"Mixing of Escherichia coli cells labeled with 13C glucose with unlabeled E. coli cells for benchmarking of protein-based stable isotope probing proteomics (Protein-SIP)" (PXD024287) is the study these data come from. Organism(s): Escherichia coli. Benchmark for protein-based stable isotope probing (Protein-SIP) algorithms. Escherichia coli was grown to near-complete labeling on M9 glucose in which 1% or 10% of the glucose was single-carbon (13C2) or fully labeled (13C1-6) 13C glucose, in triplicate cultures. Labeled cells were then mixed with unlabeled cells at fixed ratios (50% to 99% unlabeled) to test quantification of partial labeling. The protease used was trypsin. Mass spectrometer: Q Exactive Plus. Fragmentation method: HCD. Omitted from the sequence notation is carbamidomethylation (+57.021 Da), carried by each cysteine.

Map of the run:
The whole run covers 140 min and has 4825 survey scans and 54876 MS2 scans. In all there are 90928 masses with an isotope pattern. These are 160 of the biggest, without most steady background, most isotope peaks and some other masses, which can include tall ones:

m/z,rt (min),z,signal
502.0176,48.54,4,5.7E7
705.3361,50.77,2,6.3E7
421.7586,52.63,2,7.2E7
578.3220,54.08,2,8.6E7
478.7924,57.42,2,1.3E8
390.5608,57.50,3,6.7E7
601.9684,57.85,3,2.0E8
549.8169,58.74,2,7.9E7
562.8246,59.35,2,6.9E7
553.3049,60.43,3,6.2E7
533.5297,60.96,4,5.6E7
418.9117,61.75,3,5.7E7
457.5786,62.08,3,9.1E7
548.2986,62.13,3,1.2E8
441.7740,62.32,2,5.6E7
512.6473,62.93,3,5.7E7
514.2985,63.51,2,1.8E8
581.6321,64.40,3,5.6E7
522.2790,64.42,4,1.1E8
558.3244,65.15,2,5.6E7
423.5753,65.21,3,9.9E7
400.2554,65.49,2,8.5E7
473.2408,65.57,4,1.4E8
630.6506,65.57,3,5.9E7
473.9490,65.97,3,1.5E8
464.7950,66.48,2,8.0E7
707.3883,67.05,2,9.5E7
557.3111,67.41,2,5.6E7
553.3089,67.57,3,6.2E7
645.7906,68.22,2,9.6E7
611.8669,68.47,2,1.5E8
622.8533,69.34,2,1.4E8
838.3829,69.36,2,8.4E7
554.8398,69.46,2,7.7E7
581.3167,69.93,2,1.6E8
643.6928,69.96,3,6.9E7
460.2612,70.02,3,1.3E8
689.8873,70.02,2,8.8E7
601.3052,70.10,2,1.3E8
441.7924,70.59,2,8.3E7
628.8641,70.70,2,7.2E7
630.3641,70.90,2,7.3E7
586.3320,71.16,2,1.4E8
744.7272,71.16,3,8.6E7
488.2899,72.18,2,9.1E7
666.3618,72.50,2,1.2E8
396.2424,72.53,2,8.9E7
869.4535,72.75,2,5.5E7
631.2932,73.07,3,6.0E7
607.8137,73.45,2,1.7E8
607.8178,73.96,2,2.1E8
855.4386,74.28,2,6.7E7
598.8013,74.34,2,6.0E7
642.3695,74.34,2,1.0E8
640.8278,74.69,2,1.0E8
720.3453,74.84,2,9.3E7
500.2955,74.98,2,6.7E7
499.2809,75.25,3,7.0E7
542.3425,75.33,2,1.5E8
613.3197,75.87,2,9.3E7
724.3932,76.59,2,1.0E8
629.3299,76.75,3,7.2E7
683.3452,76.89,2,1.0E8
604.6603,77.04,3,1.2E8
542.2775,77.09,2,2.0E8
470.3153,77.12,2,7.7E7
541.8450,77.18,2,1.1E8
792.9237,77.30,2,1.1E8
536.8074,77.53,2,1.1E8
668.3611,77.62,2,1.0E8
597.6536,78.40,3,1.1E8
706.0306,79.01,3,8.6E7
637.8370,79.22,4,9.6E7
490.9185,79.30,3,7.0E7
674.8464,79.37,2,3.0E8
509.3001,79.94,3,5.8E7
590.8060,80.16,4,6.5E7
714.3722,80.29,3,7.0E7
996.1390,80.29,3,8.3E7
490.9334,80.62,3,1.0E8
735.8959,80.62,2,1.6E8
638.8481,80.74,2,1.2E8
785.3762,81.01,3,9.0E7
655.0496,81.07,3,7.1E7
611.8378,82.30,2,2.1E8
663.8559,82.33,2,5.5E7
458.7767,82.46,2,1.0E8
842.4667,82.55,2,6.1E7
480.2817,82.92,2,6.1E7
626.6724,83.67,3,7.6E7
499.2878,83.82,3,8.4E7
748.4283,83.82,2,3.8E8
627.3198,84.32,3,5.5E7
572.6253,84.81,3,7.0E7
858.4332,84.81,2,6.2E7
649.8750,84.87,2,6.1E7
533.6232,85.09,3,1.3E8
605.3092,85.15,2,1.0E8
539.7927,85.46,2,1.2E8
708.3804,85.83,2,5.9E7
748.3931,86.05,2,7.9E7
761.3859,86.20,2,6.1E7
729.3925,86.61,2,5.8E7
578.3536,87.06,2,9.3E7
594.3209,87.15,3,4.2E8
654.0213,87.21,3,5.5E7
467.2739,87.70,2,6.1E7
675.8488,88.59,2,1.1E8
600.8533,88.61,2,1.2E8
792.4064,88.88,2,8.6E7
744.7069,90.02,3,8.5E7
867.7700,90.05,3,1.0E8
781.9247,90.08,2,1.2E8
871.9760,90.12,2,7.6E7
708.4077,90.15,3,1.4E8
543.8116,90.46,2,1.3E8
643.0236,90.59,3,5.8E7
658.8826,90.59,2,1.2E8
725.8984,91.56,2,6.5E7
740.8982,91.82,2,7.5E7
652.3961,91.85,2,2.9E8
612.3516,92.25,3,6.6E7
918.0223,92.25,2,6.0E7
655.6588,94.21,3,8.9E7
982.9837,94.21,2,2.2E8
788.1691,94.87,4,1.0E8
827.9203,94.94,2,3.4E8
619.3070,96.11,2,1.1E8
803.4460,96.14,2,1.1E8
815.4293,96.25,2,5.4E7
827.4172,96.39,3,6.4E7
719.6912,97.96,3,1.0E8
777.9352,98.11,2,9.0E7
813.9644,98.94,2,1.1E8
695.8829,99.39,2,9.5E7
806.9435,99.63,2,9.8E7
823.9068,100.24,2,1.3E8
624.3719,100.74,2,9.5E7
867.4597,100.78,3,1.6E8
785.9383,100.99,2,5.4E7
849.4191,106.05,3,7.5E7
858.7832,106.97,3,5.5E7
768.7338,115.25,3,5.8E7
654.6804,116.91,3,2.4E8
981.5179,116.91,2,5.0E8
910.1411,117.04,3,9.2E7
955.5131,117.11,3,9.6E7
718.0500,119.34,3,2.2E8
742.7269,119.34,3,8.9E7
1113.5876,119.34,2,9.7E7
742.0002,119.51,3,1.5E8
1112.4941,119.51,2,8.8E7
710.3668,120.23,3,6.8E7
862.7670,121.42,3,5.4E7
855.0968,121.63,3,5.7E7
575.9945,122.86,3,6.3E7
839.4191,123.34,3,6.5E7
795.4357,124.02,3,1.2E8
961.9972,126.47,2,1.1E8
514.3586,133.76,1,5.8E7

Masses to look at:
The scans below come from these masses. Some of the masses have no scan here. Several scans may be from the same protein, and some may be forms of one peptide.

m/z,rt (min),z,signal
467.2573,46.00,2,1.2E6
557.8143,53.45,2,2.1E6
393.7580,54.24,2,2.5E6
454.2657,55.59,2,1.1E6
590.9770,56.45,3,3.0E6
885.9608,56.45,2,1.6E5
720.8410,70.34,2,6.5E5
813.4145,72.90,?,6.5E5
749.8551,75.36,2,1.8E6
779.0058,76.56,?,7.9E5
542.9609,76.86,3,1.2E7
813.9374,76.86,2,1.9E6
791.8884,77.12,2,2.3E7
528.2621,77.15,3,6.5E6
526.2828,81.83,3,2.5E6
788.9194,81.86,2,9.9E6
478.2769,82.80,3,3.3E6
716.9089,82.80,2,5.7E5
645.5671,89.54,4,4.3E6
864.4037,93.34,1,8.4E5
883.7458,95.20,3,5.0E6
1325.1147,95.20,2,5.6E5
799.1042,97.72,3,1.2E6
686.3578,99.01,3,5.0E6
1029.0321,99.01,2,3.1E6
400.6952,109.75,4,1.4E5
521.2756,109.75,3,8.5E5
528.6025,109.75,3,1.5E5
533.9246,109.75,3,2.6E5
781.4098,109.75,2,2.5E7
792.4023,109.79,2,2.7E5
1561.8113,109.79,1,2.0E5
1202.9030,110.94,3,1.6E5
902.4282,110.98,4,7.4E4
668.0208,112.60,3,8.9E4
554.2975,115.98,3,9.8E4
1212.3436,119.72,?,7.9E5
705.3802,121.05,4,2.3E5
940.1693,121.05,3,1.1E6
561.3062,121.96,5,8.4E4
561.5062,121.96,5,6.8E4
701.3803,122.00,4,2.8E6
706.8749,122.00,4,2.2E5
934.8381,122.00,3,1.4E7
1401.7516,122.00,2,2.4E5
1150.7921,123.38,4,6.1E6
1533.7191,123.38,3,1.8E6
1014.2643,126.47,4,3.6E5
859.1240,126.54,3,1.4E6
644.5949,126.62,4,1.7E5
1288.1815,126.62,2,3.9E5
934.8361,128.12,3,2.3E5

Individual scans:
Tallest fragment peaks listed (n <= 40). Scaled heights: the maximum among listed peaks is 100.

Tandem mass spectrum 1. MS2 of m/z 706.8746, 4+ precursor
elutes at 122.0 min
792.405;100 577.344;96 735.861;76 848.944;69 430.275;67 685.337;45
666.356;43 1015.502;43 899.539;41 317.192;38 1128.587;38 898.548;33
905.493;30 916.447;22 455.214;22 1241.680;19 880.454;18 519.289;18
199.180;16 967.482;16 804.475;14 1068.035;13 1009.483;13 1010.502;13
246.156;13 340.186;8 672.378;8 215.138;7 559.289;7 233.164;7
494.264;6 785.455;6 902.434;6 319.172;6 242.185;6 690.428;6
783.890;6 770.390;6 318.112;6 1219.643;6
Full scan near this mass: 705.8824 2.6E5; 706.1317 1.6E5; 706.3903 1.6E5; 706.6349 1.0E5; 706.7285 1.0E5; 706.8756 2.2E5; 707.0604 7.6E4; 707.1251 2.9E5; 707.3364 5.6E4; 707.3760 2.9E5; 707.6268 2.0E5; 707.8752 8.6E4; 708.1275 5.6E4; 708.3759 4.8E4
Plausible peptides:
#1 LKDMALEDVLIITGELDENLFLAAR and a sodium ion in place of a proton (+21.982 Da), position not fixed by the fragments (confidence 90%)
Explained peaks:
mz,ion
215.138,int(IT)
242.185,b2
246.156,y2
317.192,y3
318.112,int(DMA)
340.186,b3-17
430.275,y4
559.289,b5
577.344,y5
672.378,b6
685.337,y12^2+
690.428,y6
735.861,y13^2+
783.890,y14-17^2+
792.405,y14^2+
804.475,y7
848.944,y15^2+
880.454,b16-17^2+
905.493,y16^2+
916.447,b8
1015.502,b9
1068.035,b19^2+
1128.587,b10
1241.680,b11

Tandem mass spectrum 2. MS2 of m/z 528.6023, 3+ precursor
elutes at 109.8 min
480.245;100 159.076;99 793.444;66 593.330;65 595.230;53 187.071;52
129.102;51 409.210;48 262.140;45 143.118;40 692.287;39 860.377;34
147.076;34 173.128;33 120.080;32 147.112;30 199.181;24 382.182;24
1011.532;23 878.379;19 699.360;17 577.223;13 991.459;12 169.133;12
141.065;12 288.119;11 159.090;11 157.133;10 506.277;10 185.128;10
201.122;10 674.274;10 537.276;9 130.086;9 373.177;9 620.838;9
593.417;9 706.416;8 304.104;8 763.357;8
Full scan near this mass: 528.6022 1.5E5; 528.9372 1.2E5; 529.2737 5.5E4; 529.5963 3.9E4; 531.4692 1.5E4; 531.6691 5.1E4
Plausible peptides:
#1 DATGIDPVSLIAFDK and a sodium ion in place of a proton (+21.982 Da), position not fixed by the fragments (confidence 90%)
Explained peaks:
mz,ion
120.080,F immonium
129.102,y1-18
130.086,y1-17
147.112,y1
157.133,int(IA-28)
159.076,a2
173.128,int(SL-28)
185.128,int(IA)
187.071,b2
201.122,int(SL)
262.140,y2
288.119,b3
409.210,y3
480.245,y4
577.223,b6-18
593.330,y5
595.230,b6
674.274,b7-18
692.287,b7
699.360,y13^2+
706.416,y6
793.444,y7
860.377,b9-18
878.379,b9
991.459,b10

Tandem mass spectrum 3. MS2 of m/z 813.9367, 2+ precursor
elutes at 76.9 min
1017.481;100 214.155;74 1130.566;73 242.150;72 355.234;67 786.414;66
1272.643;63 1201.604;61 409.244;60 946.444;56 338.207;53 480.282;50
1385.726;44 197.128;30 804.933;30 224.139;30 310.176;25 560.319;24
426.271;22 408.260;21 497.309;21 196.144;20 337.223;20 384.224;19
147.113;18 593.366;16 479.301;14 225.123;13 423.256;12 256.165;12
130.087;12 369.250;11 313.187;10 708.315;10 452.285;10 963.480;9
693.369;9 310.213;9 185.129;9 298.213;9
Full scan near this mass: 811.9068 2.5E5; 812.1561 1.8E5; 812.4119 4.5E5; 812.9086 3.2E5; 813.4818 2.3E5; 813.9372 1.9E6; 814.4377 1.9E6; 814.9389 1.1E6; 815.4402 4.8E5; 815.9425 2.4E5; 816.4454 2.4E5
Plausible peptides:
#1 QLLAALACPEHLYK (confidence 99%)
Explained peaks:
mz,ion
130.087,y1-17
147.113,y1
185.129,int(LA)
214.155,a2
224.139,b2-18
225.123,b2-17
242.150,b2
256.165,int(LAA)
298.213,int(LLA)
310.176,y2
337.223,b3-18
338.207,b3-17
355.234,b3
369.250,int(LLAA)
408.260,b4-18
409.244,b4-17
423.256,y3
426.271,b4
479.301,b5-18
480.282,b5-17
497.309,b5
560.319,y4
593.366,b6-17
693.369,y12^2+
786.414,y6
804.933,precursor-18^2+
946.444,y7
1017.481,y8
1130.566,y9
1201.604,y10
1272.643,y11
1385.726,y12

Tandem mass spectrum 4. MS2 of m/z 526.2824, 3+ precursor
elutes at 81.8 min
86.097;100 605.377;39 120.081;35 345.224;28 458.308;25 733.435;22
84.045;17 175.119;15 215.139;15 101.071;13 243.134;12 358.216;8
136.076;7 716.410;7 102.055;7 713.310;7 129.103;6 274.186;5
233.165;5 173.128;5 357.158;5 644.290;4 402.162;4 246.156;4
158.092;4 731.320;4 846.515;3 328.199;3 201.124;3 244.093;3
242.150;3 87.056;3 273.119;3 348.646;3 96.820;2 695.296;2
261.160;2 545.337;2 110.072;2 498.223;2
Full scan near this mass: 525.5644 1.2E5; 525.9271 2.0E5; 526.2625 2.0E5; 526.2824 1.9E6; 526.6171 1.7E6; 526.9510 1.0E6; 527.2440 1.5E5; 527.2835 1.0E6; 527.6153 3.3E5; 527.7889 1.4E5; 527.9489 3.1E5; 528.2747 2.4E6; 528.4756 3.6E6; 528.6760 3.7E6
Plausible peptides:
#1 LETGNESLQFIAVR (confidence 99%)
Explained peaks:
mz,ion
84.045,E-18 immonium
86.097,L/I immonium
87.056,N immonium
101.071,Q immonium
102.055,E immonium
120.081,F immonium
158.092,y1-17
173.128,int(SL-28)
175.119,y1
201.124,int(SL)
215.139,a2
233.165,int(FI-28)
242.150,int(LQ)
243.134,b2
244.093,int(NE)
261.160,int(FI)
273.119,int(TGN)
274.186,y2
328.199,y3-17
345.224,y3
402.162,int(ETGN)
458.308,y4
498.223,b5-17
605.377,y5
644.290,b6
713.310,b7-18
716.410,y6-17
731.320,b7
733.435,y6
846.515,y7

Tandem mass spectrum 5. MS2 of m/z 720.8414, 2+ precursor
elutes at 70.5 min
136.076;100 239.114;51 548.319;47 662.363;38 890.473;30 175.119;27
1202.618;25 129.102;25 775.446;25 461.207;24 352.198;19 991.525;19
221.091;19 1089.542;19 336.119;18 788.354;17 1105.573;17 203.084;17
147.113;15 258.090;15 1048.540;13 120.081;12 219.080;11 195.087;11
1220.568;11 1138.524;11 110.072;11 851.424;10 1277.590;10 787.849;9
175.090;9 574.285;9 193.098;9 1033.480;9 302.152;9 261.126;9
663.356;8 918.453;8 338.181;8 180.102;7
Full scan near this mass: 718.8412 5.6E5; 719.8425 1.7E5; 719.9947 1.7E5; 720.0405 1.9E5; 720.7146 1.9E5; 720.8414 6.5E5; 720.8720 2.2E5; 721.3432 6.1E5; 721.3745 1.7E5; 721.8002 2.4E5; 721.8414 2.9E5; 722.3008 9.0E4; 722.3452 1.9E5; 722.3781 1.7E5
Plausible peptides:
#1 YGDGGTDINPLYR (confidence 99%)
Explained peaks:
mz,ion
136.076,Y immonium
175.119,y1
193.098,a2
203.084,b2-18
221.091,b2
336.119,b3
338.181,y2
548.319,y4
662.363,y5
775.446,y6
890.473,y7
991.525,y8
1048.540,y9
1105.573,y10

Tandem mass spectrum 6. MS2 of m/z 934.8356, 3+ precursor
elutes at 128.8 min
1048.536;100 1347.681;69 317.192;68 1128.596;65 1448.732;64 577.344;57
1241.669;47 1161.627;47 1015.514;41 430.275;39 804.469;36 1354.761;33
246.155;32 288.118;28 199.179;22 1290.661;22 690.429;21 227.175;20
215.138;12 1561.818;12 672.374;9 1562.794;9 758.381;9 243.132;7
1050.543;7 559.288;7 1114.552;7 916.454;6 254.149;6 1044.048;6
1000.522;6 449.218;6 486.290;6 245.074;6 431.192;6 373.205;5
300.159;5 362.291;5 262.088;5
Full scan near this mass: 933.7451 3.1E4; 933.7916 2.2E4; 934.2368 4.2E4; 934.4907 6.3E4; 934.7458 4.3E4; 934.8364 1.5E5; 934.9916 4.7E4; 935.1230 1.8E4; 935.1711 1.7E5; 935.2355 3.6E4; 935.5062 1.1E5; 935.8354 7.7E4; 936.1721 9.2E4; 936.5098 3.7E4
Against scan 1, the neutral mass is about 21.98 Da lighter. Shared peaks include scan 1's b10, b11, y2, y3, y4, y5, y6 and y7.
Plausible peptides:
#1 LKDMALEDVLIITGELDENLFLAAR (confidence 99%)
Explained peaks:
mz,ion
199.179,int(LI-28)
215.138,int(IT)
227.175,int(LI)
243.132,int(LE)
245.074,int(ED)
246.155,y2
288.118,int(TGE)
317.192,y3
430.275,y4
431.192,int(DMAL)
559.288,b5
577.344,y5
672.374,b6
690.429,y6
804.469,y7
1015.514,b9
1048.536,y9
1128.596,b10
1161.627,y10
1241.669,b11
1290.661,y11
1347.681,y12
1354.761,b12
1448.732,y13
1561.818,y14

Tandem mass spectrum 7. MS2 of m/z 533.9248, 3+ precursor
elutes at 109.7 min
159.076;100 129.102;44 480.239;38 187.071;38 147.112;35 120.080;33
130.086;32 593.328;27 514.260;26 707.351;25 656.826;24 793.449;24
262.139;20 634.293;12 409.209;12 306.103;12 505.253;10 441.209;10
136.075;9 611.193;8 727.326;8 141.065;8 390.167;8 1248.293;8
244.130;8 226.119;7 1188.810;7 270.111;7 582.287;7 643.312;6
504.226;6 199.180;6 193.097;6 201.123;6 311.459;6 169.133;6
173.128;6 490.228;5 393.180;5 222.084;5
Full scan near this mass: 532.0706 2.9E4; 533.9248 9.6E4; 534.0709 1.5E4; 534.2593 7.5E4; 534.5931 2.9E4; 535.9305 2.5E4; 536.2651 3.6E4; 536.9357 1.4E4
Relative to scan 2, the neutral mass is about 15.97 Da heavier. The peaks in common include scan 2's b2, y1, y2, y3, y4, y5 and y7. Shifted by that mass, divided by the ion's charge: that scan's b6 to 611.193, y13^2+ to 707.351.
Plausible peptides:
#1 DATGIDPVSLIAFDK, carrying a calcium ion in place of two protons (+37.947 Da) at an undetermined site (confidence 90%)
Explained peaks:
mz,ion
120.080,F immonium
129.102,y1-18
130.086,y1-17
147.112,y1
159.076,a2
173.128,int(SL-28)
187.071,b2
201.123,int(SL)
244.130,y2-18
262.139,y2
270.111,b3-18
409.209,y3
480.239,y4
593.328,y5
611.193,b6
656.826,y12^2+
707.351,y13^2+
793.449,y7

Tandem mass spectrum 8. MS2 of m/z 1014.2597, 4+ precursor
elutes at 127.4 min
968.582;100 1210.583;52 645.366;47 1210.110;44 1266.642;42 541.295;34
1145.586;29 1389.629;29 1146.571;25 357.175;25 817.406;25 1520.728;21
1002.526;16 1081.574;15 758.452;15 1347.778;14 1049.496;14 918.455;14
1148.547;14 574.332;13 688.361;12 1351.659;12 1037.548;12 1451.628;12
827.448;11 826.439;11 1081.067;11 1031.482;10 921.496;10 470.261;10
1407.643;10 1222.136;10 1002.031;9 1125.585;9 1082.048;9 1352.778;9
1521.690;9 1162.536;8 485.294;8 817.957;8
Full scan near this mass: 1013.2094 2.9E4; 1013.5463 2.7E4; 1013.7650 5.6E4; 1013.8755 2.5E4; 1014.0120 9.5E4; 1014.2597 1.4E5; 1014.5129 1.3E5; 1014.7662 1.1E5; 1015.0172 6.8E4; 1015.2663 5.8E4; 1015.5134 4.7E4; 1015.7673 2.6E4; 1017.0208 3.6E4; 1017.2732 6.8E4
Plausible peptides: no peptide assigned

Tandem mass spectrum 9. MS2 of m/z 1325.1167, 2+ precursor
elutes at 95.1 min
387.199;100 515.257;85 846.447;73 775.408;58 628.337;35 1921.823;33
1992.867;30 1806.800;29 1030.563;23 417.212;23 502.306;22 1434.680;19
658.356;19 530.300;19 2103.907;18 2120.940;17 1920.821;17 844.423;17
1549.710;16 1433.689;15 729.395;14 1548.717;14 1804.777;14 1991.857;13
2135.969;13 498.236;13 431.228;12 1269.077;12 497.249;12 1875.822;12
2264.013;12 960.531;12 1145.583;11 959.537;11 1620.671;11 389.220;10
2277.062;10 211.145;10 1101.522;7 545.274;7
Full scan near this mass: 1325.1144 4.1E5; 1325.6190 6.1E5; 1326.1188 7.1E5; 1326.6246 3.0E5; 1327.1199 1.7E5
Plausible peptides:
#1 LPYGVQADEQDCQDAIAFIQPDR (confidence 99%)
Explained peaks:
mz,ion
211.145,b2
387.199,y3
389.220,int(FIQ)
417.212,int(PYGV)
431.228,b4
497.249,y4-18
498.236,y4-17
502.306,a5
515.257,y4
530.300,b5
545.274,int(PYGVQ)
628.337,y5
658.356,b6
729.395,b7
775.408,y6
844.423,b8
846.447,y7
959.537,y8
1030.563,y9
1101.522,b10
1145.583,y10
1433.689,y12
1434.680,y12 isotope
1548.717,y13
1549.710,y13 isotope
1920.821,y16
1921.823,y16 isotope
1991.857,y17
1992.867,y17 isotope

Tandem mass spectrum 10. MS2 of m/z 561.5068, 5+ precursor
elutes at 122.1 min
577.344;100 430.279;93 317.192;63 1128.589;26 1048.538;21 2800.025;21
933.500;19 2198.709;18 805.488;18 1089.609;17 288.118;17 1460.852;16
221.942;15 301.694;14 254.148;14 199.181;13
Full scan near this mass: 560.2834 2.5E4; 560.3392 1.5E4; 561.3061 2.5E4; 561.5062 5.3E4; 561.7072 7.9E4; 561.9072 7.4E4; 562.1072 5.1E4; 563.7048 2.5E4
Plausible peptides:
#1 LKDMALEDVLIITGELDENLFLAAR via the M+1 peak (confidence 90%)
Explained peaks:
mz,ion
288.118,int(TGE)
317.192,y3
430.279,y4
577.344,y5
933.500,y8
1048.538,y9
1128.589,b10

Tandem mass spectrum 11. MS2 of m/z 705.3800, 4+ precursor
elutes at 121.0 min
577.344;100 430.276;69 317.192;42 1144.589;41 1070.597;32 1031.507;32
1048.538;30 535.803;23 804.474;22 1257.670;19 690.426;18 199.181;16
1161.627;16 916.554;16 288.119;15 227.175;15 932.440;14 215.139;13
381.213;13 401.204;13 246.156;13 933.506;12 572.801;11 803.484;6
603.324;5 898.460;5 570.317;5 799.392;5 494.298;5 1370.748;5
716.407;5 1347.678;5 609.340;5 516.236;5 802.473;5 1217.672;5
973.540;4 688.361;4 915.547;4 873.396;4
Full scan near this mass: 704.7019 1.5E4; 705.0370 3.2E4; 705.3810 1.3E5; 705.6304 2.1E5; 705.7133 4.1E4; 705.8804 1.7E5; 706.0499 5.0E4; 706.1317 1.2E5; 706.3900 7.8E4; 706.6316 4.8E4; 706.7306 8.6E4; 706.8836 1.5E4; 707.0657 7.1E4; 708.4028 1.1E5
Relative to scan 6, this peptide measures about 16.01 Da heavier. The peaks in common include scan 6's y3, y4, y5, y6, y7, y9, y10 and y12. Shifted by that mass: scan 6's b9 to 1031.507, b10 to 1144.589, b11 to 1257.670, b12 to 1370.748.
Plausible peptides:
#1 LKDM[Oxidation]ALEDVLIITGELDENLFLAAR (confidence 99%)
Explained peaks:
mz,ion
199.181,int(LI-28)
215.139,int(IT)
227.175,int(LI)
246.156,y2
288.119,int(TGE)
317.192,y3
401.204,int(ITGE)
430.276,y4
572.801,b10^2+
577.344,y5
688.361,b6
690.426,y6
799.392,b7-18
804.474,y7
932.440,b8
933.506,y8
1031.507,b9
1048.538,y9
1144.589,b10
1161.627,y10
1257.670,b11
1347.678,y12
1370.748,b12

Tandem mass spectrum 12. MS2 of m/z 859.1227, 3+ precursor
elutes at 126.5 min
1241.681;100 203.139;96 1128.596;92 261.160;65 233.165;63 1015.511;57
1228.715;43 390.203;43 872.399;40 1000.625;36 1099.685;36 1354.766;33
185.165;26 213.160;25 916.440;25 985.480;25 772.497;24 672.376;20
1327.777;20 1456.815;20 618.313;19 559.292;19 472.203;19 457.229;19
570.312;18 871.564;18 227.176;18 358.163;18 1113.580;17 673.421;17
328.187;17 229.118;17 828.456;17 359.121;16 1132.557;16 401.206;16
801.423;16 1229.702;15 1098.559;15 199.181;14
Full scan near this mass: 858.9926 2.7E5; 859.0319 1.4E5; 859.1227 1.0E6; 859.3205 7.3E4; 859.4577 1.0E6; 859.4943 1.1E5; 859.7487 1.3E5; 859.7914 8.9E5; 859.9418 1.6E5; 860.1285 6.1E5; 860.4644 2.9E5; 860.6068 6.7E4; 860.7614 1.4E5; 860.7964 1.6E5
Against scan 6, this peptide measures about 227.14 Da lighter. The peaks in common include scan 6's b5, b6, b9, b10, b11 and b12. Moved by the same mass: scan 6's y4 to 203.139 (y2 here).
Plausible peptides:
#1 LKDMALEDVLIITGELDENLFLA (confidence 90%)
Explained peaks:
mz,ion
203.139,y2
328.187,int(DVL)
358.163,int(LED)
359.121,int(DEN)
401.206,int(ITGE)
457.229,int(LEDV)
472.203,int(LDEN)
559.292,b5
672.376,b6
801.423,b7
916.440,b8
1015.511,b9
1113.580,b20^2+
1128.596,b10
1241.681,b11
1354.766,b12

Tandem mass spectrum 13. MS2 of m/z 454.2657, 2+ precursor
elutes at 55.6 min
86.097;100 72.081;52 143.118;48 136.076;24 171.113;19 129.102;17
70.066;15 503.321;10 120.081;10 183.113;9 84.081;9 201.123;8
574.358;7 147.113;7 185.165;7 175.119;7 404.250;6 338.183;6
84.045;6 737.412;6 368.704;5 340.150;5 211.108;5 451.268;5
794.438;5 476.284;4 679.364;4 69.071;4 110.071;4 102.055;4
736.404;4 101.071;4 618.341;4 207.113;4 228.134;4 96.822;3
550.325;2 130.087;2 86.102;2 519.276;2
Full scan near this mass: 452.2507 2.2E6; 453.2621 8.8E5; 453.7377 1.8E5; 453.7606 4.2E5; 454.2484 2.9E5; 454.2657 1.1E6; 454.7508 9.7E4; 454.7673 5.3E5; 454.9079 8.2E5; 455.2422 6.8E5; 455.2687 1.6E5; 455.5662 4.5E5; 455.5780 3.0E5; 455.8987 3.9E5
Plausible peptides:
#1 IGYAVGSIK (confidence 99%)
Explained peaks:
mz,ion
72.081,V immonium
84.081,K-17 immonium
86.097,L/I immonium
129.102,y1-18
130.087,y1-17
136.076,Y immonium
143.118,a2
147.113,y1
171.113,b2
183.113,int(SI-18)
201.123,int(SI)
228.134,int(AVG)
404.250,y4
503.321,y5
574.358,y6
737.412,y7
794.438,y8

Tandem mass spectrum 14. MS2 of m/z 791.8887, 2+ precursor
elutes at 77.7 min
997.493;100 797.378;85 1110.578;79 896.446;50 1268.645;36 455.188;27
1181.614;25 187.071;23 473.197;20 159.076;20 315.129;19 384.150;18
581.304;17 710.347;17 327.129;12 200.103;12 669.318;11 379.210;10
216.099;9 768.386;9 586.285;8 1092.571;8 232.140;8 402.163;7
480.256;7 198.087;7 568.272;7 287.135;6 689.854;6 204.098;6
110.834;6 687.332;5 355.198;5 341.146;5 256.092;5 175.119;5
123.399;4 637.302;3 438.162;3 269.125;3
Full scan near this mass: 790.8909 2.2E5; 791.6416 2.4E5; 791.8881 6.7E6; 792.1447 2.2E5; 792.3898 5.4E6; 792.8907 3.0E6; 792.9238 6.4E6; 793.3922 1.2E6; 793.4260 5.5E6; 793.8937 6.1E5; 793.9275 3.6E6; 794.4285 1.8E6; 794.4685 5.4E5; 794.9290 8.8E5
Plausible peptides:
#1 DAQSALTVSETTFGR (confidence 99%)
Explained peaks:
mz,ion
159.076,a2
175.119,y1
187.071,b2
198.087,int(QS-18)
200.103,int(AQ)
216.099,int(QS)
232.140,y2
287.135,a3
315.129,b3
379.210,y3
384.150,b4-18
402.163,b4
455.188,b5-18
473.197,b5
480.256,y4
568.272,b6-18
581.304,y5
586.285,b6
669.318,b7-18
687.332,b7
689.854,y13-18^2+
710.347,y6
768.386,b8-18
797.378,y7
896.446,y8
997.493,y9
1092.571,y10-18
1110.578,y10
1181.614,y11
1268.645,y12

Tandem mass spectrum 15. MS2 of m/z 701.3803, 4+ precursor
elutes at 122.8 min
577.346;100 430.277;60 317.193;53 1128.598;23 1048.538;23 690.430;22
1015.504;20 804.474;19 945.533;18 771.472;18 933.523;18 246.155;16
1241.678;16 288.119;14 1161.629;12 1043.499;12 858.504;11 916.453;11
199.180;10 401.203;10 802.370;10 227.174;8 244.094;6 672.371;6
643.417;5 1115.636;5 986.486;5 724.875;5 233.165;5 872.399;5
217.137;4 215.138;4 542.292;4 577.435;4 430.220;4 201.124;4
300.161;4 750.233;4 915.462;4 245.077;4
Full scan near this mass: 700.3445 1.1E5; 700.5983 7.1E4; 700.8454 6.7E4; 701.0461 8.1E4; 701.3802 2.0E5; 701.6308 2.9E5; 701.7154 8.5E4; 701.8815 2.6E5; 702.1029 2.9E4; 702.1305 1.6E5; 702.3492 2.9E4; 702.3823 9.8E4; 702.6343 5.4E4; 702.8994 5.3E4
Same neutral mass as scan 6, at another charge, but 6 min earlier. Recurring here: scan 6's y2, y3, y4, y5, y6, y7, y9 and y10.
Plausible peptides:
#1 LKDMALEDVLIITGELDENLFLAAR (confidence 99%)
Explained peaks:
mz,ion
199.180,int(LI-28)
215.138,int(IT)
227.174,int(LI)
244.094,int(EN)
245.077,int(ED)
246.155,y2
288.119,int(TGE)
300.161,y3-17
317.193,y3
401.203,int(ITGE)
430.277,y4
577.346,y5
672.371,b6
690.430,y6
724.875,y13^2+
804.474,y7
916.453,b8
933.523,y8
1015.504,b9
1048.538,y9
1128.598,b10
1161.629,y10
1241.678,b11

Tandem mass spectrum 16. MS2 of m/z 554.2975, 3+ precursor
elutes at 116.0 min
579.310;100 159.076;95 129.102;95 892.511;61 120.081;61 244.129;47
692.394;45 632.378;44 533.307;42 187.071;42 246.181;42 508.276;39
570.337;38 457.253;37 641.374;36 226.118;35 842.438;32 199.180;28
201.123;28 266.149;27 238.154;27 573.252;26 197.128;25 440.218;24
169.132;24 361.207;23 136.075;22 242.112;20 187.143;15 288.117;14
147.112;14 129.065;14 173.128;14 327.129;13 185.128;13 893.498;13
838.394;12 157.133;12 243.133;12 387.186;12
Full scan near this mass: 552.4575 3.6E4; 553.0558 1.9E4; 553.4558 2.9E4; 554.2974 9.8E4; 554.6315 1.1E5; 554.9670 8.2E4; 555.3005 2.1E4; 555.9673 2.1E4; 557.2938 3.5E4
Plausible peptides:
#1 DATGIDPVSLIAFDKV (confidence 99%)
Explained peaks:
mz,ion
120.081,F immonium
157.133,int(IA-28)
159.076,a2
169.132,int(PV-28)
173.128,int(SL-28)
185.128,int(IA)
187.071,b2
197.128,int(PV)
201.123,int(SL)
244.129,int(DK)
246.181,y2
288.117,b3
327.129,b4-18
361.207,y3
387.186,int(TGID)
440.218,b5-18
508.276,y4
573.252,b6
579.310,y5
692.394,y6
838.394,b9-18
892.511,y8

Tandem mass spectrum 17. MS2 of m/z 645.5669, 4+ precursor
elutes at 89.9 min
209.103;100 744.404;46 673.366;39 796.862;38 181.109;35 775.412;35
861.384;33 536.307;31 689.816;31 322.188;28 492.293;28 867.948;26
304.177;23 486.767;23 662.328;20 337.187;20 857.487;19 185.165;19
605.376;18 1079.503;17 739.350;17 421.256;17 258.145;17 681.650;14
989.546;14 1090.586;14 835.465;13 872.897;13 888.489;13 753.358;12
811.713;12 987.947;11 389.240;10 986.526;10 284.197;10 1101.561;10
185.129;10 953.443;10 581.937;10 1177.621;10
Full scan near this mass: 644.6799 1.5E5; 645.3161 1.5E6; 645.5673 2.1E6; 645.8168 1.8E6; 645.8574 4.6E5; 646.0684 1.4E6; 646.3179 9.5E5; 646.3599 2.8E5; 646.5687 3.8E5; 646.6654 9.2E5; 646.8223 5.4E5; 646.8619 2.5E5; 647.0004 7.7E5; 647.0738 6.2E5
Plausible peptides: no peptide assigned
Several fragments fit a peptide of similar m/z: HAIVAITEHMCDVDELAHFIEK, 4+, precursor 645.32. Ions: b2 209.103, b3 322.188, y3 389.240, b4 421.256, b5 492.293, y4 536.307, b6 605.376, y5 673.366, y6 744.404, b8 835.465, y7 857.487, y8 986.526, y9 1101.561

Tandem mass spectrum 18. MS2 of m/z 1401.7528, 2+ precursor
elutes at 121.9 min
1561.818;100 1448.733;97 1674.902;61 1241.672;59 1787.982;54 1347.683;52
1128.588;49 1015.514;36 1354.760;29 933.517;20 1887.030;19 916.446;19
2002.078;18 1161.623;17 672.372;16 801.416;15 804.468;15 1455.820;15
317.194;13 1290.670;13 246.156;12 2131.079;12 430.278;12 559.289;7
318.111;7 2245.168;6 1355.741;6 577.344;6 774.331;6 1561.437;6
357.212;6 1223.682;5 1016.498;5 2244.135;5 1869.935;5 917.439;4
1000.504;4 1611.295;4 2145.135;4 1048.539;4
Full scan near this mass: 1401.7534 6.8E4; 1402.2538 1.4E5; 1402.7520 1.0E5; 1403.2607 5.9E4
Same neutral mass as scan 15, at another charge. The peaks in common include scan 15's y2, y3, y4, y5, y7, y8, y9 and y10.
Plausible peptides:
#1 LKDMALEDVLIITGELDENLFLAAR (confidence 99%)
Explained peaks:
mz,ion
246.156,y2
317.194,y3
318.111,int(DMA)
357.212,b3
430.278,y4
559.289,b5
577.344,y5
672.372,b6
801.416,b7
804.468,y7
916.446,b8
933.517,y8
1015.514,b9
1048.539,y9
1128.588,b10
1161.623,y10
1241.672,b11
1290.670,y11
1347.683,y12
1354.760,b12
1448.733,y13
1455.820,b13
1561.818,y14
1674.902,y15
1787.982,y16
2002.078,y18

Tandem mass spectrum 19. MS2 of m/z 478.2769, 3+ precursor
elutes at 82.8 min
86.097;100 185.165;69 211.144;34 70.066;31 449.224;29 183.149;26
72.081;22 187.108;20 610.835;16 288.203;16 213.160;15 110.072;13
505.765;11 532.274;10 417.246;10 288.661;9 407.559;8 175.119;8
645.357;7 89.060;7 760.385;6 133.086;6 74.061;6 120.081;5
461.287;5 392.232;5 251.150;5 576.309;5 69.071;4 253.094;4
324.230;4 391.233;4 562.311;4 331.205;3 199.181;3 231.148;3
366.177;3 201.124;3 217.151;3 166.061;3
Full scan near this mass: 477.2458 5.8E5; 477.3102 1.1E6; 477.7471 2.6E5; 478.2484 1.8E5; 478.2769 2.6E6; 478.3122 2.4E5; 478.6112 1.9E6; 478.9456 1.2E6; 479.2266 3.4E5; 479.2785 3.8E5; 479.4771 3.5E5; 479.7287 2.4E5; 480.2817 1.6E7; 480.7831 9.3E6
Plausible peptides:
#1 IVPLIHDIDELR (confidence 99%)
Explained peaks:
mz,ion
70.066,P immonium
72.081,V immonium
86.097,L/I immonium
110.072,H immonium
175.119,y1
183.149,int(PL-28)
185.165,a2
211.144,int(PL)
213.160,b2
251.150,int(IH)
253.094,int(HD)
288.203,y2
324.230,int(PLI)
366.177,int(IHD)
407.559,y10^3+
417.246,y3
449.224,y7^2+
461.287,int(PLIH)
505.765,y8^2+
532.274,y4
562.311,y9^2+
610.835,y10^2+
645.357,y5
760.385,y6

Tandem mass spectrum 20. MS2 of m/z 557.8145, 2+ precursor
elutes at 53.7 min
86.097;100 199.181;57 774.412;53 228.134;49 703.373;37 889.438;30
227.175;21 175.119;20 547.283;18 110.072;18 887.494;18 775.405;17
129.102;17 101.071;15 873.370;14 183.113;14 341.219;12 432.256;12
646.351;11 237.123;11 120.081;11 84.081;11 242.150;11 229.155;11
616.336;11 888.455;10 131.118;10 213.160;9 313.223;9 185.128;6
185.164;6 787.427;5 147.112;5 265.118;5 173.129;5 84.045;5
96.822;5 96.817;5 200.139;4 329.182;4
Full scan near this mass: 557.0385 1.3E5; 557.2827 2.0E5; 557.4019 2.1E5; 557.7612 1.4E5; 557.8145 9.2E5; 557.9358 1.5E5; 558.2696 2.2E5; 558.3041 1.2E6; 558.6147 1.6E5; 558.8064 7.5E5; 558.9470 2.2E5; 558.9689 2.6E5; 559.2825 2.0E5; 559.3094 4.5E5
Plausible peptides:
#1 GAVLASEQALR (confidence 99%)
Explained peaks:
mz,ion
84.045,E-18 immonium
86.097,L/I immonium
101.071,a2
175.119,y1
185.128,int(LA)
185.164,int(VL-28)
200.139,a3
213.160,int(VL)
228.134,b3
313.223,a4
341.219,b4
616.336,y5
703.373,y6
774.412,y7
887.494,y8

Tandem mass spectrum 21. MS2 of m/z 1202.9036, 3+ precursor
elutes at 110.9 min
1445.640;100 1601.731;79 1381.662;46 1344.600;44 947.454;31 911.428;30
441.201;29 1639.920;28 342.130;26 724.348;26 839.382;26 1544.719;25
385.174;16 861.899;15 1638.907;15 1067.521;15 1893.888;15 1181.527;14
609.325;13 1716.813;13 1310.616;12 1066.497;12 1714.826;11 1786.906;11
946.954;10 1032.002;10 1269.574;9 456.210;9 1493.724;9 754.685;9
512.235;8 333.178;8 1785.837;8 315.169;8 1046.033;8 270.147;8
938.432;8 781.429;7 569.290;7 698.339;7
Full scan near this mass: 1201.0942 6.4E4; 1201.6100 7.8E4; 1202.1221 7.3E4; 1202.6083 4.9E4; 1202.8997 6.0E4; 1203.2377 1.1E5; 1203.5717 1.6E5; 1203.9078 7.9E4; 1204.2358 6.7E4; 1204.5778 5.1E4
Plausible peptides:
#1 APTADLEDDRPSLPDEVALGVTYDNIDDYLEGK (confidence 99%)
Explained peaks:
mz,ion
270.147,b3
315.169,y3-18
333.178,y3
342.130,int(PDE)
385.174,int(PTAD)
441.201,int(PDEV)
456.210,b5
512.235,int(PDEVA)
569.290,b6
609.325,y5
698.339,b7
724.348,y6
839.382,y7
861.899,b16^2+
911.428,b17^2+
938.432,b18-17^2+
946.954,b18^2+
1032.002,b20^2+
1066.497,y9
1181.527,b11
1344.600,y11
1381.662,b13
1445.640,y12
1544.719,y13
1601.731,y14
1714.826,y15
1785.837,y16

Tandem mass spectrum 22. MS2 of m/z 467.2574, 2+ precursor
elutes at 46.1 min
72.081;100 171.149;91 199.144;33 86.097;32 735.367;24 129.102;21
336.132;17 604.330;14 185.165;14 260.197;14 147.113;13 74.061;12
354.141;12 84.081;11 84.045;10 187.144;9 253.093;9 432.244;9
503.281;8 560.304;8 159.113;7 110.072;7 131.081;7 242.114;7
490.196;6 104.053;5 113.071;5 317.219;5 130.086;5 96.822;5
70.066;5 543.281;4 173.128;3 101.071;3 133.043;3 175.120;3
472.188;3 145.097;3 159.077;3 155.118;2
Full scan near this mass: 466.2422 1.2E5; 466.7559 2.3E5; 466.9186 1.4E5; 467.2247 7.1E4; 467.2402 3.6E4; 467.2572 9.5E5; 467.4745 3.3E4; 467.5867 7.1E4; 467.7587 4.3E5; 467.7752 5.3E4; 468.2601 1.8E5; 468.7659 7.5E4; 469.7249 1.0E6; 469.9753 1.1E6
Plausible peptides:
#1 VVMTADAVK (confidence 99%)
Explained peaks:
mz,ion
72.081,V immonium
74.061,T immonium
84.081,K-17 immonium
104.053,M immonium
129.102,y1-18
130.086,y1-17
147.113,y1
171.149,a2
199.144,b2
317.219,y3
432.244,y4
503.281,y5
604.330,y6
735.367,y7

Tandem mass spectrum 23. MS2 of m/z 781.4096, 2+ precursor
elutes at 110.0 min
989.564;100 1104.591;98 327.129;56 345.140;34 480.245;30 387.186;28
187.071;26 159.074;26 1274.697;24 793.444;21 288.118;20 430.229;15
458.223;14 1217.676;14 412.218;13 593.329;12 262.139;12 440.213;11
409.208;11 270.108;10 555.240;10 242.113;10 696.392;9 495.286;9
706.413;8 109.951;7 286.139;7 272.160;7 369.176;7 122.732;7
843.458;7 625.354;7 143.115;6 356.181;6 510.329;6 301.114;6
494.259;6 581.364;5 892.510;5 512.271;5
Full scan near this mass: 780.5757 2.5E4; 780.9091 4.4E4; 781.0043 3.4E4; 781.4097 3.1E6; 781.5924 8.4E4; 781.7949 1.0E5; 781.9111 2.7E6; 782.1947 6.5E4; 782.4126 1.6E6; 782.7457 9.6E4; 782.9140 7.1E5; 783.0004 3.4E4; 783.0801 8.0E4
Compared with scan 2, this peptide measures about 21.98 Da lighter. Recurring here: that scan's b2, b3, y2, y3, y4, y5, y6 and y7.
Plausible peptides:
#1 DATGIDPVSLIAFDK (confidence 99%)
Explained peaks:
mz,ion
159.074,a2
187.071,b2
262.139,y2
270.108,b3-18
272.160,int(TGI)
286.139,int(GID)
288.118,b3
327.129,b4-18
345.140,b4
387.186,int(TGID)
409.208,y3
430.229,a5
440.213,b5-18
458.223,b5
480.245,y4
495.286,y9^2+
510.329,int(PVSLI)
555.240,b6-18
581.364,int(PVSLIA)
593.329,y5
706.413,y6
793.444,y7
892.510,y8
989.564,y9
1104.591,y10
1217.676,y11
1274.697,y12

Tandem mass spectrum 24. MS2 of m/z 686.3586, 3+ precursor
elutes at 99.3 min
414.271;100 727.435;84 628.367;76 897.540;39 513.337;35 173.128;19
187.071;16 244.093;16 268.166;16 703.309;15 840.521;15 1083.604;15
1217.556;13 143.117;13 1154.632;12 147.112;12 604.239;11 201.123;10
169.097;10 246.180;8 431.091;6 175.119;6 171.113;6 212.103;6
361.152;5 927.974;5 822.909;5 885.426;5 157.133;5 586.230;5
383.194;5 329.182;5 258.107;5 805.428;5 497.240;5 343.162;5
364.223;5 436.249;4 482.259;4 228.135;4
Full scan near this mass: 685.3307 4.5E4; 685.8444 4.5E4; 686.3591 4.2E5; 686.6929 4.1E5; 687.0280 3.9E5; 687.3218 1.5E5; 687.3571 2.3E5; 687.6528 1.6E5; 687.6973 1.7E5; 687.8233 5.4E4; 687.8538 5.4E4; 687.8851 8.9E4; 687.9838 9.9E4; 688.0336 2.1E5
Plausible peptides:
#1 GADSCLVSIAGEGLVDVPAVK (confidence 99%)
Explained peaks:
mz,ion
143.117,int(GL-28)
147.112,y1
169.097,int(PA)
171.113,int(GL)
173.128,int(SI-28)
187.071,int(AD)
201.123,int(SI)
244.093,b3
246.180,y2
258.107,int(AGE)
268.166,int(VPA)
329.182,int(SIAG)
361.152,int(SCL)
364.223,y7^2+
383.194,int(DVPA)
414.271,y4
513.337,y5
586.230,b6-18
604.239,b6
628.367,y6
703.309,b7
727.435,y7
840.521,y8
897.540,y9
1083.604,y11
1154.632,y12
1217.556,b13

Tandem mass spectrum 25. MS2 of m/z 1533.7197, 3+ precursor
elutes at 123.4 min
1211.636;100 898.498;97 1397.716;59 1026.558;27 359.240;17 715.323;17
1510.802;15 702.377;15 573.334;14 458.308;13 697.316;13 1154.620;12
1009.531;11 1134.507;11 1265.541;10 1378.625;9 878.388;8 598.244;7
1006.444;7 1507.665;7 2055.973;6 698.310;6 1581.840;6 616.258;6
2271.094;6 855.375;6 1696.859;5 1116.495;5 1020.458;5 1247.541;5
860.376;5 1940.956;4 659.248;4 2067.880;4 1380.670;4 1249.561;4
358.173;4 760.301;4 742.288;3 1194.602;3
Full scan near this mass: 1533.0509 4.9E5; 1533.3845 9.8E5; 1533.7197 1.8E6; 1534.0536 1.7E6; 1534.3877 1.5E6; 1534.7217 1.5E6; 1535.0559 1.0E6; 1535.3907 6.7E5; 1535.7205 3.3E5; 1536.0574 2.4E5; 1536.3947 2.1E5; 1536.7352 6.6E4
Plausible peptides:
#1 EETQQVYQQMLECTDIAFLTLDDEDALWGQQPVEDVIAR via the M+2 peak (confidence 99%)
Explained peaks:
mz,ion
358.173,int(TQQ)
359.240,y3
458.308,y4
573.334,y5
598.244,b5-18
616.258,b5
697.316,b6-18
702.377,y6
715.323,b6
860.376,b7-18
878.388,b7
898.498,y8
1006.444,b8
1009.531,y9-17
1026.558,y9
1116.495,b9-18
1134.507,b9
1154.620,y10
1194.602,y11-17
1211.636,y11
1247.541,b10-18
1265.541,b10
1378.625,b11
1397.716,y12
1507.665,b12
1510.802,y13
1581.840,y14
1696.859,y15
1940.956,y17
2055.973,y18
2067.880,b17

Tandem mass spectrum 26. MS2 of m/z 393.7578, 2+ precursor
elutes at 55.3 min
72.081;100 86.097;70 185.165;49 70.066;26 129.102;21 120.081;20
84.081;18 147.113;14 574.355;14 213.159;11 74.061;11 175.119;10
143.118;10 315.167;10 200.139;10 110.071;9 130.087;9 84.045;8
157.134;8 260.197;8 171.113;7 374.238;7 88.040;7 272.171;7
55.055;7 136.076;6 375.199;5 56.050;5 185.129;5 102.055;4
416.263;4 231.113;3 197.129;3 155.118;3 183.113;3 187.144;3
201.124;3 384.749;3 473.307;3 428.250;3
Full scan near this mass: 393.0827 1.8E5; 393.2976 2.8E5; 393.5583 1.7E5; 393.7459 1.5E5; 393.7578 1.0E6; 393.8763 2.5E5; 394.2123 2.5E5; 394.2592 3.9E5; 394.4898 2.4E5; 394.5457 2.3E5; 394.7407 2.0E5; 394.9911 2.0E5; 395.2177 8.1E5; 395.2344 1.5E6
Plausible peptides:
#1 VLTVNIK (confidence 99%)
Explained peaks:
mz,ion
72.081,V immonium
74.061,T immonium
84.081,K-17 immonium
86.097,L/I immonium
129.102,y1-18
130.087,y1-17
147.113,y1
183.113,int(TV-18)
185.165,a2
201.124,int(TV)
213.159,b2
260.197,y2
315.167,int(TVN)
374.238,y3
384.749,precursor-18^2+
428.250,int(LTVN)
473.307,y4
574.355,y5

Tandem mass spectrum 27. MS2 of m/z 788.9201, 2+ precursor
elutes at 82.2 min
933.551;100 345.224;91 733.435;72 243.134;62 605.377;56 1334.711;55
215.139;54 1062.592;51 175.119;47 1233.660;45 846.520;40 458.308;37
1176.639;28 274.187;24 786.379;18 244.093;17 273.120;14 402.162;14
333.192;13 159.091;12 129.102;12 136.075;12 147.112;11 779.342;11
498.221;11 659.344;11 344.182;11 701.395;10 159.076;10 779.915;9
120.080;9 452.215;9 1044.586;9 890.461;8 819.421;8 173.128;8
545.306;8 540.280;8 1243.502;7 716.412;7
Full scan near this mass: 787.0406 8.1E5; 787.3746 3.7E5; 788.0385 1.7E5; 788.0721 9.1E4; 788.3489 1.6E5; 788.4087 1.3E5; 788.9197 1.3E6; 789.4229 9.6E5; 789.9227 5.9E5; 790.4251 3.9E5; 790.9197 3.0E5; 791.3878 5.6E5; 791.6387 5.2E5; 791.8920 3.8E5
Same neutral mass as scan 4, at another charge and at about the same time. The peaks in common include that scan's b2, y1, y2, y3, y4, y5, y6 and y7.
Plausible peptides:
#1 LETGNESLQFIAVR (confidence 99%)
Explained peaks:
mz,ion
120.080,F immonium
159.076,int(TG)
175.119,y1
215.139,a2
243.134,b2
244.093,int(NE)
273.120,int(TGN)
274.187,y2
344.182,b3
345.224,y3
402.162,int(ETGN)
458.308,y4
498.221,b5-17
605.377,y5
659.344,y12-17^2+
716.412,y6-17
733.435,y6
779.915,precursor-18^2+
846.520,y7
933.551,y8
1044.586,y9-18
1062.592,y9
1176.639,y10
1233.660,y11
1334.711,y12

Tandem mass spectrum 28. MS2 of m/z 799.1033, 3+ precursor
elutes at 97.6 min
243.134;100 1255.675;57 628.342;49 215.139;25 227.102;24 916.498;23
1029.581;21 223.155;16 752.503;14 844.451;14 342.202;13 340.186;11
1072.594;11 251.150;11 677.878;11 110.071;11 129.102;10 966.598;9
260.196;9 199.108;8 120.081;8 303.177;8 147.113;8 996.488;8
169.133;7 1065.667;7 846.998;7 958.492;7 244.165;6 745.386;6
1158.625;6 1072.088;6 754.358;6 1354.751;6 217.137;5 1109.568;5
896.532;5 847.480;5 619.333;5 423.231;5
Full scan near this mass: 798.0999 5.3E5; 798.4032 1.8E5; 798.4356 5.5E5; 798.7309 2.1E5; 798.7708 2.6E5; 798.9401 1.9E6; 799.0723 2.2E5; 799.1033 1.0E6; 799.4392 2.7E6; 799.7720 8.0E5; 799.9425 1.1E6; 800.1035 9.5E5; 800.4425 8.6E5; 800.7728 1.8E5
Compared with scan 24, the neutral mass is about 338.23 Da heavier. Shared peaks include that scan's y1. Shifted by that mass: that scan's y4 to 752.503 (y7 here), y6 to 966.598 (y9 here), y7 to 1065.667 (y10 here).
Plausible peptides:
#1 GADSCLVSIAGEGLVDVPAVKLPK (confidence 90%)
Explained peaks:
mz,ion
129.102,y1-18
147.113,y1
244.165,y2
752.503,y7
846.998,y17^2+
896.532,y18^2+
966.598,y9
1065.667,y10
Looks chimeric with: IEVPEIGEEVIEIK, 2+, precursor 798.94. Ions: b2 243.134, y2 260.196, b3 342.202, y8 916.498, b9 996.488, y9 1029.581, y10 1158.625, y11 1255.675, y12 1354.751

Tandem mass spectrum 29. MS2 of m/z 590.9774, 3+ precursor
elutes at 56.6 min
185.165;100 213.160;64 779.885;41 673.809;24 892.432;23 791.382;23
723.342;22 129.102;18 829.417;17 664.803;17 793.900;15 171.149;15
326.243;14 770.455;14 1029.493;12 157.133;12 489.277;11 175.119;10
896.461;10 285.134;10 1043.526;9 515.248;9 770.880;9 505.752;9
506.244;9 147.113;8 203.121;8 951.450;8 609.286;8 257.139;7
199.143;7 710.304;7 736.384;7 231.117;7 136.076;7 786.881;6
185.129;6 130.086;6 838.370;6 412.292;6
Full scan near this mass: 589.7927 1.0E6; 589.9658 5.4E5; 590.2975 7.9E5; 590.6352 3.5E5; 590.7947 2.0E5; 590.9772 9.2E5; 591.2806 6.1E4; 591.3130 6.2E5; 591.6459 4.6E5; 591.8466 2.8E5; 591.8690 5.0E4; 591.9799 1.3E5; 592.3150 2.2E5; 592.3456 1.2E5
Plausible peptides:
#1 IVLVETSHTGNMGSVAR (confidence 99%)
Explained peaks:
mz,ion
175.119,y1
185.165,a2
213.160,b2
326.243,b3
489.277,y5
506.244,y10-18^2+
515.248,y10^2+
609.286,y12^2+
664.803,y13-18^2+
673.809,y13^2+
723.342,y14^2+
770.880,y15-18^2+
779.885,y15^2+
791.382,y8
829.417,y16^2+
892.432,y9
1029.493,y10

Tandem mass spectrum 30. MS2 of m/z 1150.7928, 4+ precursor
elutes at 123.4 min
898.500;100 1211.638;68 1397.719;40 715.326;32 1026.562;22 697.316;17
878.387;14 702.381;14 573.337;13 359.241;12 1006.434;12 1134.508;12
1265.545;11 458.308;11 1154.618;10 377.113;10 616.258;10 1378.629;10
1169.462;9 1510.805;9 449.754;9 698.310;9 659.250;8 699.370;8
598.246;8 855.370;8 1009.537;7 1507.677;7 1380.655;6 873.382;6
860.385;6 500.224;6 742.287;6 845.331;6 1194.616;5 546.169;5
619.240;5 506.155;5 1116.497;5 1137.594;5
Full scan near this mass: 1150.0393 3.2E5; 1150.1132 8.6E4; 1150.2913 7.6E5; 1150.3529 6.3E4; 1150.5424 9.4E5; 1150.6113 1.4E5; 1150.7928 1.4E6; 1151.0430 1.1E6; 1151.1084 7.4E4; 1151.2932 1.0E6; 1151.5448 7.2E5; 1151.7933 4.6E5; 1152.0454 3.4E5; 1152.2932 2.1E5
Plausible peptides:
#1 EETQQVYQQMLECTDIAFLTLDDEDALWGQQPVEDVIAR via the M+3 peak (confidence 90%)
Explained peaks:
mz,ion
359.241,y3
377.113,int(CTD)
449.754,y8^2+
458.308,y4
500.224,int(WGQQ)
506.155,int(ECTD)
573.337,y5
598.246,b5-18
616.258,b5
697.316,b6-18
699.370,y12^2+
702.381,y6
715.326,b6
860.385,b7-18
878.387,b7
898.500,y8
1009.537,y9-17
1026.562,y9
1116.497,b9-18
1134.508,b9
1137.594,y10-17
1154.618,y10
1194.616,y11-17
1211.638,y11
1265.545,b10
1378.629,b11
1397.719,y12
1507.677,b12
1510.805,y13

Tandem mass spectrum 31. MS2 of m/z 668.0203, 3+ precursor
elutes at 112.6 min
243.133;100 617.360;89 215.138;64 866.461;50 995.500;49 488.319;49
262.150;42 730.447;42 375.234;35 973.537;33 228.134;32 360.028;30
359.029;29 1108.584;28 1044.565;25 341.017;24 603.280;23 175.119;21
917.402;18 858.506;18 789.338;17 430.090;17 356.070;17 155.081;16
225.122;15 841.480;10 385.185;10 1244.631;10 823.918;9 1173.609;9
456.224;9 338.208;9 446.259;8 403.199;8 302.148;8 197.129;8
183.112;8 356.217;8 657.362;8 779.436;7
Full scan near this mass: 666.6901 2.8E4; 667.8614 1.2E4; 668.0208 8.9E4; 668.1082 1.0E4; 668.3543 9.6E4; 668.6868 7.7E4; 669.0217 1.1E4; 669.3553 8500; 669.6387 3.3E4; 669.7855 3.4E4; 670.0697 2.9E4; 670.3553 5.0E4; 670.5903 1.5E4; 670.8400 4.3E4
Plausible peptides:
#1 ELLPGFTAEADQLELLSR (confidence 99%)
Explained peaks:
mz,ion
155.081,int(PG)
175.119,y1
215.138,a2
225.122,b2-18
243.133,b2
262.150,y2
302.148,int(PGF)
338.208,b3-18
356.217,b3
375.234,y3
403.199,int(PGFT)
488.319,y4
603.280,int(PGFTAE)
617.360,y5
657.362,b6
730.447,y6
823.918,y15^2+
841.480,y7-17
858.506,y7
973.537,y8
1044.565,y9
1173.609,y10
Looks chimeric with: AGVLESSFVAEVK, 2+, precursor 668.36. Ions: b3 228.134, y4 446.259, y8 866.461, y9 995.500, y10 1108.584

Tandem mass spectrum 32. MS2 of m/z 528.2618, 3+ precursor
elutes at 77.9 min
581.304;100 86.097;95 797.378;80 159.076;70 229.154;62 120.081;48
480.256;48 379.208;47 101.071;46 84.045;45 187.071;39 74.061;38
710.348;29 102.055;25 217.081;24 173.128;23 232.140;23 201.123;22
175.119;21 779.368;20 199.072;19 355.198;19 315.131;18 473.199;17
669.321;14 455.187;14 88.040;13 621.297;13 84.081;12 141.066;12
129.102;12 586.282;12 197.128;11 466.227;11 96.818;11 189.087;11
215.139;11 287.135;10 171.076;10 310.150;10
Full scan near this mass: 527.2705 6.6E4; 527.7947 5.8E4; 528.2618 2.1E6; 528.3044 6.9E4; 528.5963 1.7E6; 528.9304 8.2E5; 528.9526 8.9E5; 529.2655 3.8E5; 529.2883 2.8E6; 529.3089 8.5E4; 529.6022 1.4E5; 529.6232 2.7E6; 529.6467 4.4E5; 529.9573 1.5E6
The same neutral mass as scan 14, at another charge and at about the same time. The peaks in common include that scan's b6, y1, y2, y3, y4, y5, y6 and y7.
Plausible peptides:
#1 DAQSALTVSETTFGR (confidence 99%)
Explained peaks:
mz,ion
74.061,T immonium
84.045,E-18 immonium
86.097,L/I immonium
88.040,a1
101.071,Q immonium
102.055,E immonium
120.081,F immonium
159.076,a2
173.128,int(TV-28)
175.119,y1
187.071,b2
189.087,int(SE-28)
197.128,int(LT-18)
199.072,int(SE-18)
201.123,int(TV)
215.139,int(LT)
217.081,int(SE)
232.140,y2
287.135,a3
315.131,b3
379.208,y3
455.187,b5-18
473.199,b5
480.256,y4
581.304,y5
586.282,b6
669.321,b7-18
710.348,y6
779.368,y7-18
797.378,y7

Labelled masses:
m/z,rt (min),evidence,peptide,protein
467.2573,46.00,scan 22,VVMTADAVK,rplD
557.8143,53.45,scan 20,GAVLASEQALR,nadE
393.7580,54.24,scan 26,VLTVNIK,nadE
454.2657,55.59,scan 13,IGYAVGSIK,wbbI
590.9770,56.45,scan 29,IVLVETSHTGNMGSVAR,trmJ
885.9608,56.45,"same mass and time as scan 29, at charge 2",IVLVETSHTGNMGSVAR,trmJ
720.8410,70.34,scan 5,YGDGGTDINPLYR,nadE
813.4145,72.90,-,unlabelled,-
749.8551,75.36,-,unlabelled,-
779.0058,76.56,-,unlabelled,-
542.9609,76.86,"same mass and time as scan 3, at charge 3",QLLAALACPEHLYK,nadE
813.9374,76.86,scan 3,QLLAALACPEHLYK,nadE
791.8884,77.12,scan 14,DAQSALTVSETTFGR,rplD
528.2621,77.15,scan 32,DAQSALTVSETTFGR,rplD
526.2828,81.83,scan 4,LETGNESLQFIAVR,nadE
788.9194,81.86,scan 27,LETGNESLQFIAVR,nadE
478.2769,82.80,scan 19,IVPLIHDIDELR,wbbI
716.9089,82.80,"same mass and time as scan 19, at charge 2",IVPLIHDIDELR,wbbI
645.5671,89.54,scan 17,unlabelled,-
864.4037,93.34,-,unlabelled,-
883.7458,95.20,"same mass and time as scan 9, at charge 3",LPYGVQADEQDCQDAIAFIQPDR,nadE
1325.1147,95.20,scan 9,LPYGVQADEQDCQDAIAFIQPDR,nadE
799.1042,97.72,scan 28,GADSCLVSIAGEGLVDVPAVKLPK,kdgK
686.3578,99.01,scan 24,GADSCLVSIAGEGLVDVPAVK,kdgK
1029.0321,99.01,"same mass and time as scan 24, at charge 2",GADSCLVSIAGEGLVDVPAVK,kdgK
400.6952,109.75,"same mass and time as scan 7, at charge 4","DATGIDPVSLIAFDK, carrying a calcium ion in place of two protons (+37.947 Da) at an undetermined site",rplD
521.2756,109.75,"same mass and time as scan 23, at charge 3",DATGIDPVSLIAFDK,rplD
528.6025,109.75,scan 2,DATGIDPVSLIAFDK with a sodium ion in place of a proton (+21.982 Da) (unlocalised),rplD
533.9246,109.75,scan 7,"DATGIDPVSLIAFDK, carrying a calcium ion in place of two protons (+37.947 Da) at an undetermined site",rplD
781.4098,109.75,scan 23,DATGIDPVSLIAFDK,rplD
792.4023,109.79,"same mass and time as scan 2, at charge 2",DATGIDPVSLIAFDK + a sodium ion in place of a proton (+21.982 Da) (site open),rplD
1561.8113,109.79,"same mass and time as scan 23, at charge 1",DATGIDPVSLIAFDK,rplD
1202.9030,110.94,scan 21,APTADLEDDRPSLPDEVALGVTYDNIDDYLEGK,nadE
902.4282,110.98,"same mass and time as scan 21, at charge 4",APTADLEDDRPSLPDEVALGVTYDNIDDYLEGK,nadE
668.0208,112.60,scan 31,ELLPGFTAEADQLELLSR,yniA
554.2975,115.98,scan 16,DATGIDPVSLIAFDKV,rplD
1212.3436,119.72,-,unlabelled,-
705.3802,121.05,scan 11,LKDM[Oxidation]ALEDVLIITGELDENLFLAAR,rplD
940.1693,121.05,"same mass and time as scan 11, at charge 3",LKDM[Oxidation]ALEDVLIITGELDENLFLAAR,rplD
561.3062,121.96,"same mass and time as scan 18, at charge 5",LKDMALEDVLIITGELDENLFLAAR,rplD
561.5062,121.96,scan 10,LKDMALEDVLIITGELDENLFLAAR via the M+1 peak,rplD
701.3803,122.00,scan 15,LKDMALEDVLIITGELDENLFLAAR,rplD
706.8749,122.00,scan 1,"LKDMALEDVLIITGELDENLFLAAR and a sodium ion in place of a proton (+21.982 Da), position not fixed by the fragments",rplD
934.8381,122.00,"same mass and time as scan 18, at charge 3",LKDMALEDVLIITGELDENLFLAAR,rplD
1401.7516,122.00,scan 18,LKDMALEDVLIITGELDENLFLAAR,rplD
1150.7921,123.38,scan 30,EETQQVYQQMLECTDIAFLTLDDEDALWGQQPVEDVIAR via the M+3 peak,kdgK
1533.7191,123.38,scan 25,EETQQVYQQMLECTDIAFLTLDDEDALWGQQPVEDVIAR via the M+2 peak,kdgK
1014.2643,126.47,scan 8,unlabelled,-
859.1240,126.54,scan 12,LKDMALEDVLIITGELDENLFLA,rplD
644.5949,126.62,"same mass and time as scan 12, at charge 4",LKDMALEDVLIITGELDENLFLA,rplD
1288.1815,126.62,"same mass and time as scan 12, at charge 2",LKDMALEDVLIITGELDENLFLA,rplD
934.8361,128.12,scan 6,LKDMALEDVLIITGELDENLFLAAR,rplD

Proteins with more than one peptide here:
- Scans 1, 2, 6, 7, 10, 11, 12, 14, 15, 16, 18, 22, 23 and 32: 6 peptides of Large ribosomal subunit protein uL4 (rplD, P60725). These scans cover residues 7-21, 138-162 and 171-194 of its 201 residues.
- Scans 3, 4, 5, 9, 20, 21, 26 and 27: 7 peptides of NH(3)-dependent NAD(+) synthetase (nadE, P18843). These scans cover residues 69-123, 174-186, 194-207 and 209-241 of its 275 residues.
- Scans 13 and 19: 2 peptides of Beta-1,6-galactofuranosyltransferase WbbI (wbbI, P37749). These scans cover residues 91-102 and 274-282 of its 330 residues.
- Scans 24, 25, 28 and 30: 3 peptides of 2-dehydro-3-deoxygluconokinase (kdgK, P37647). These scans cover residues 178-216 and 230-253 of its 309 residues.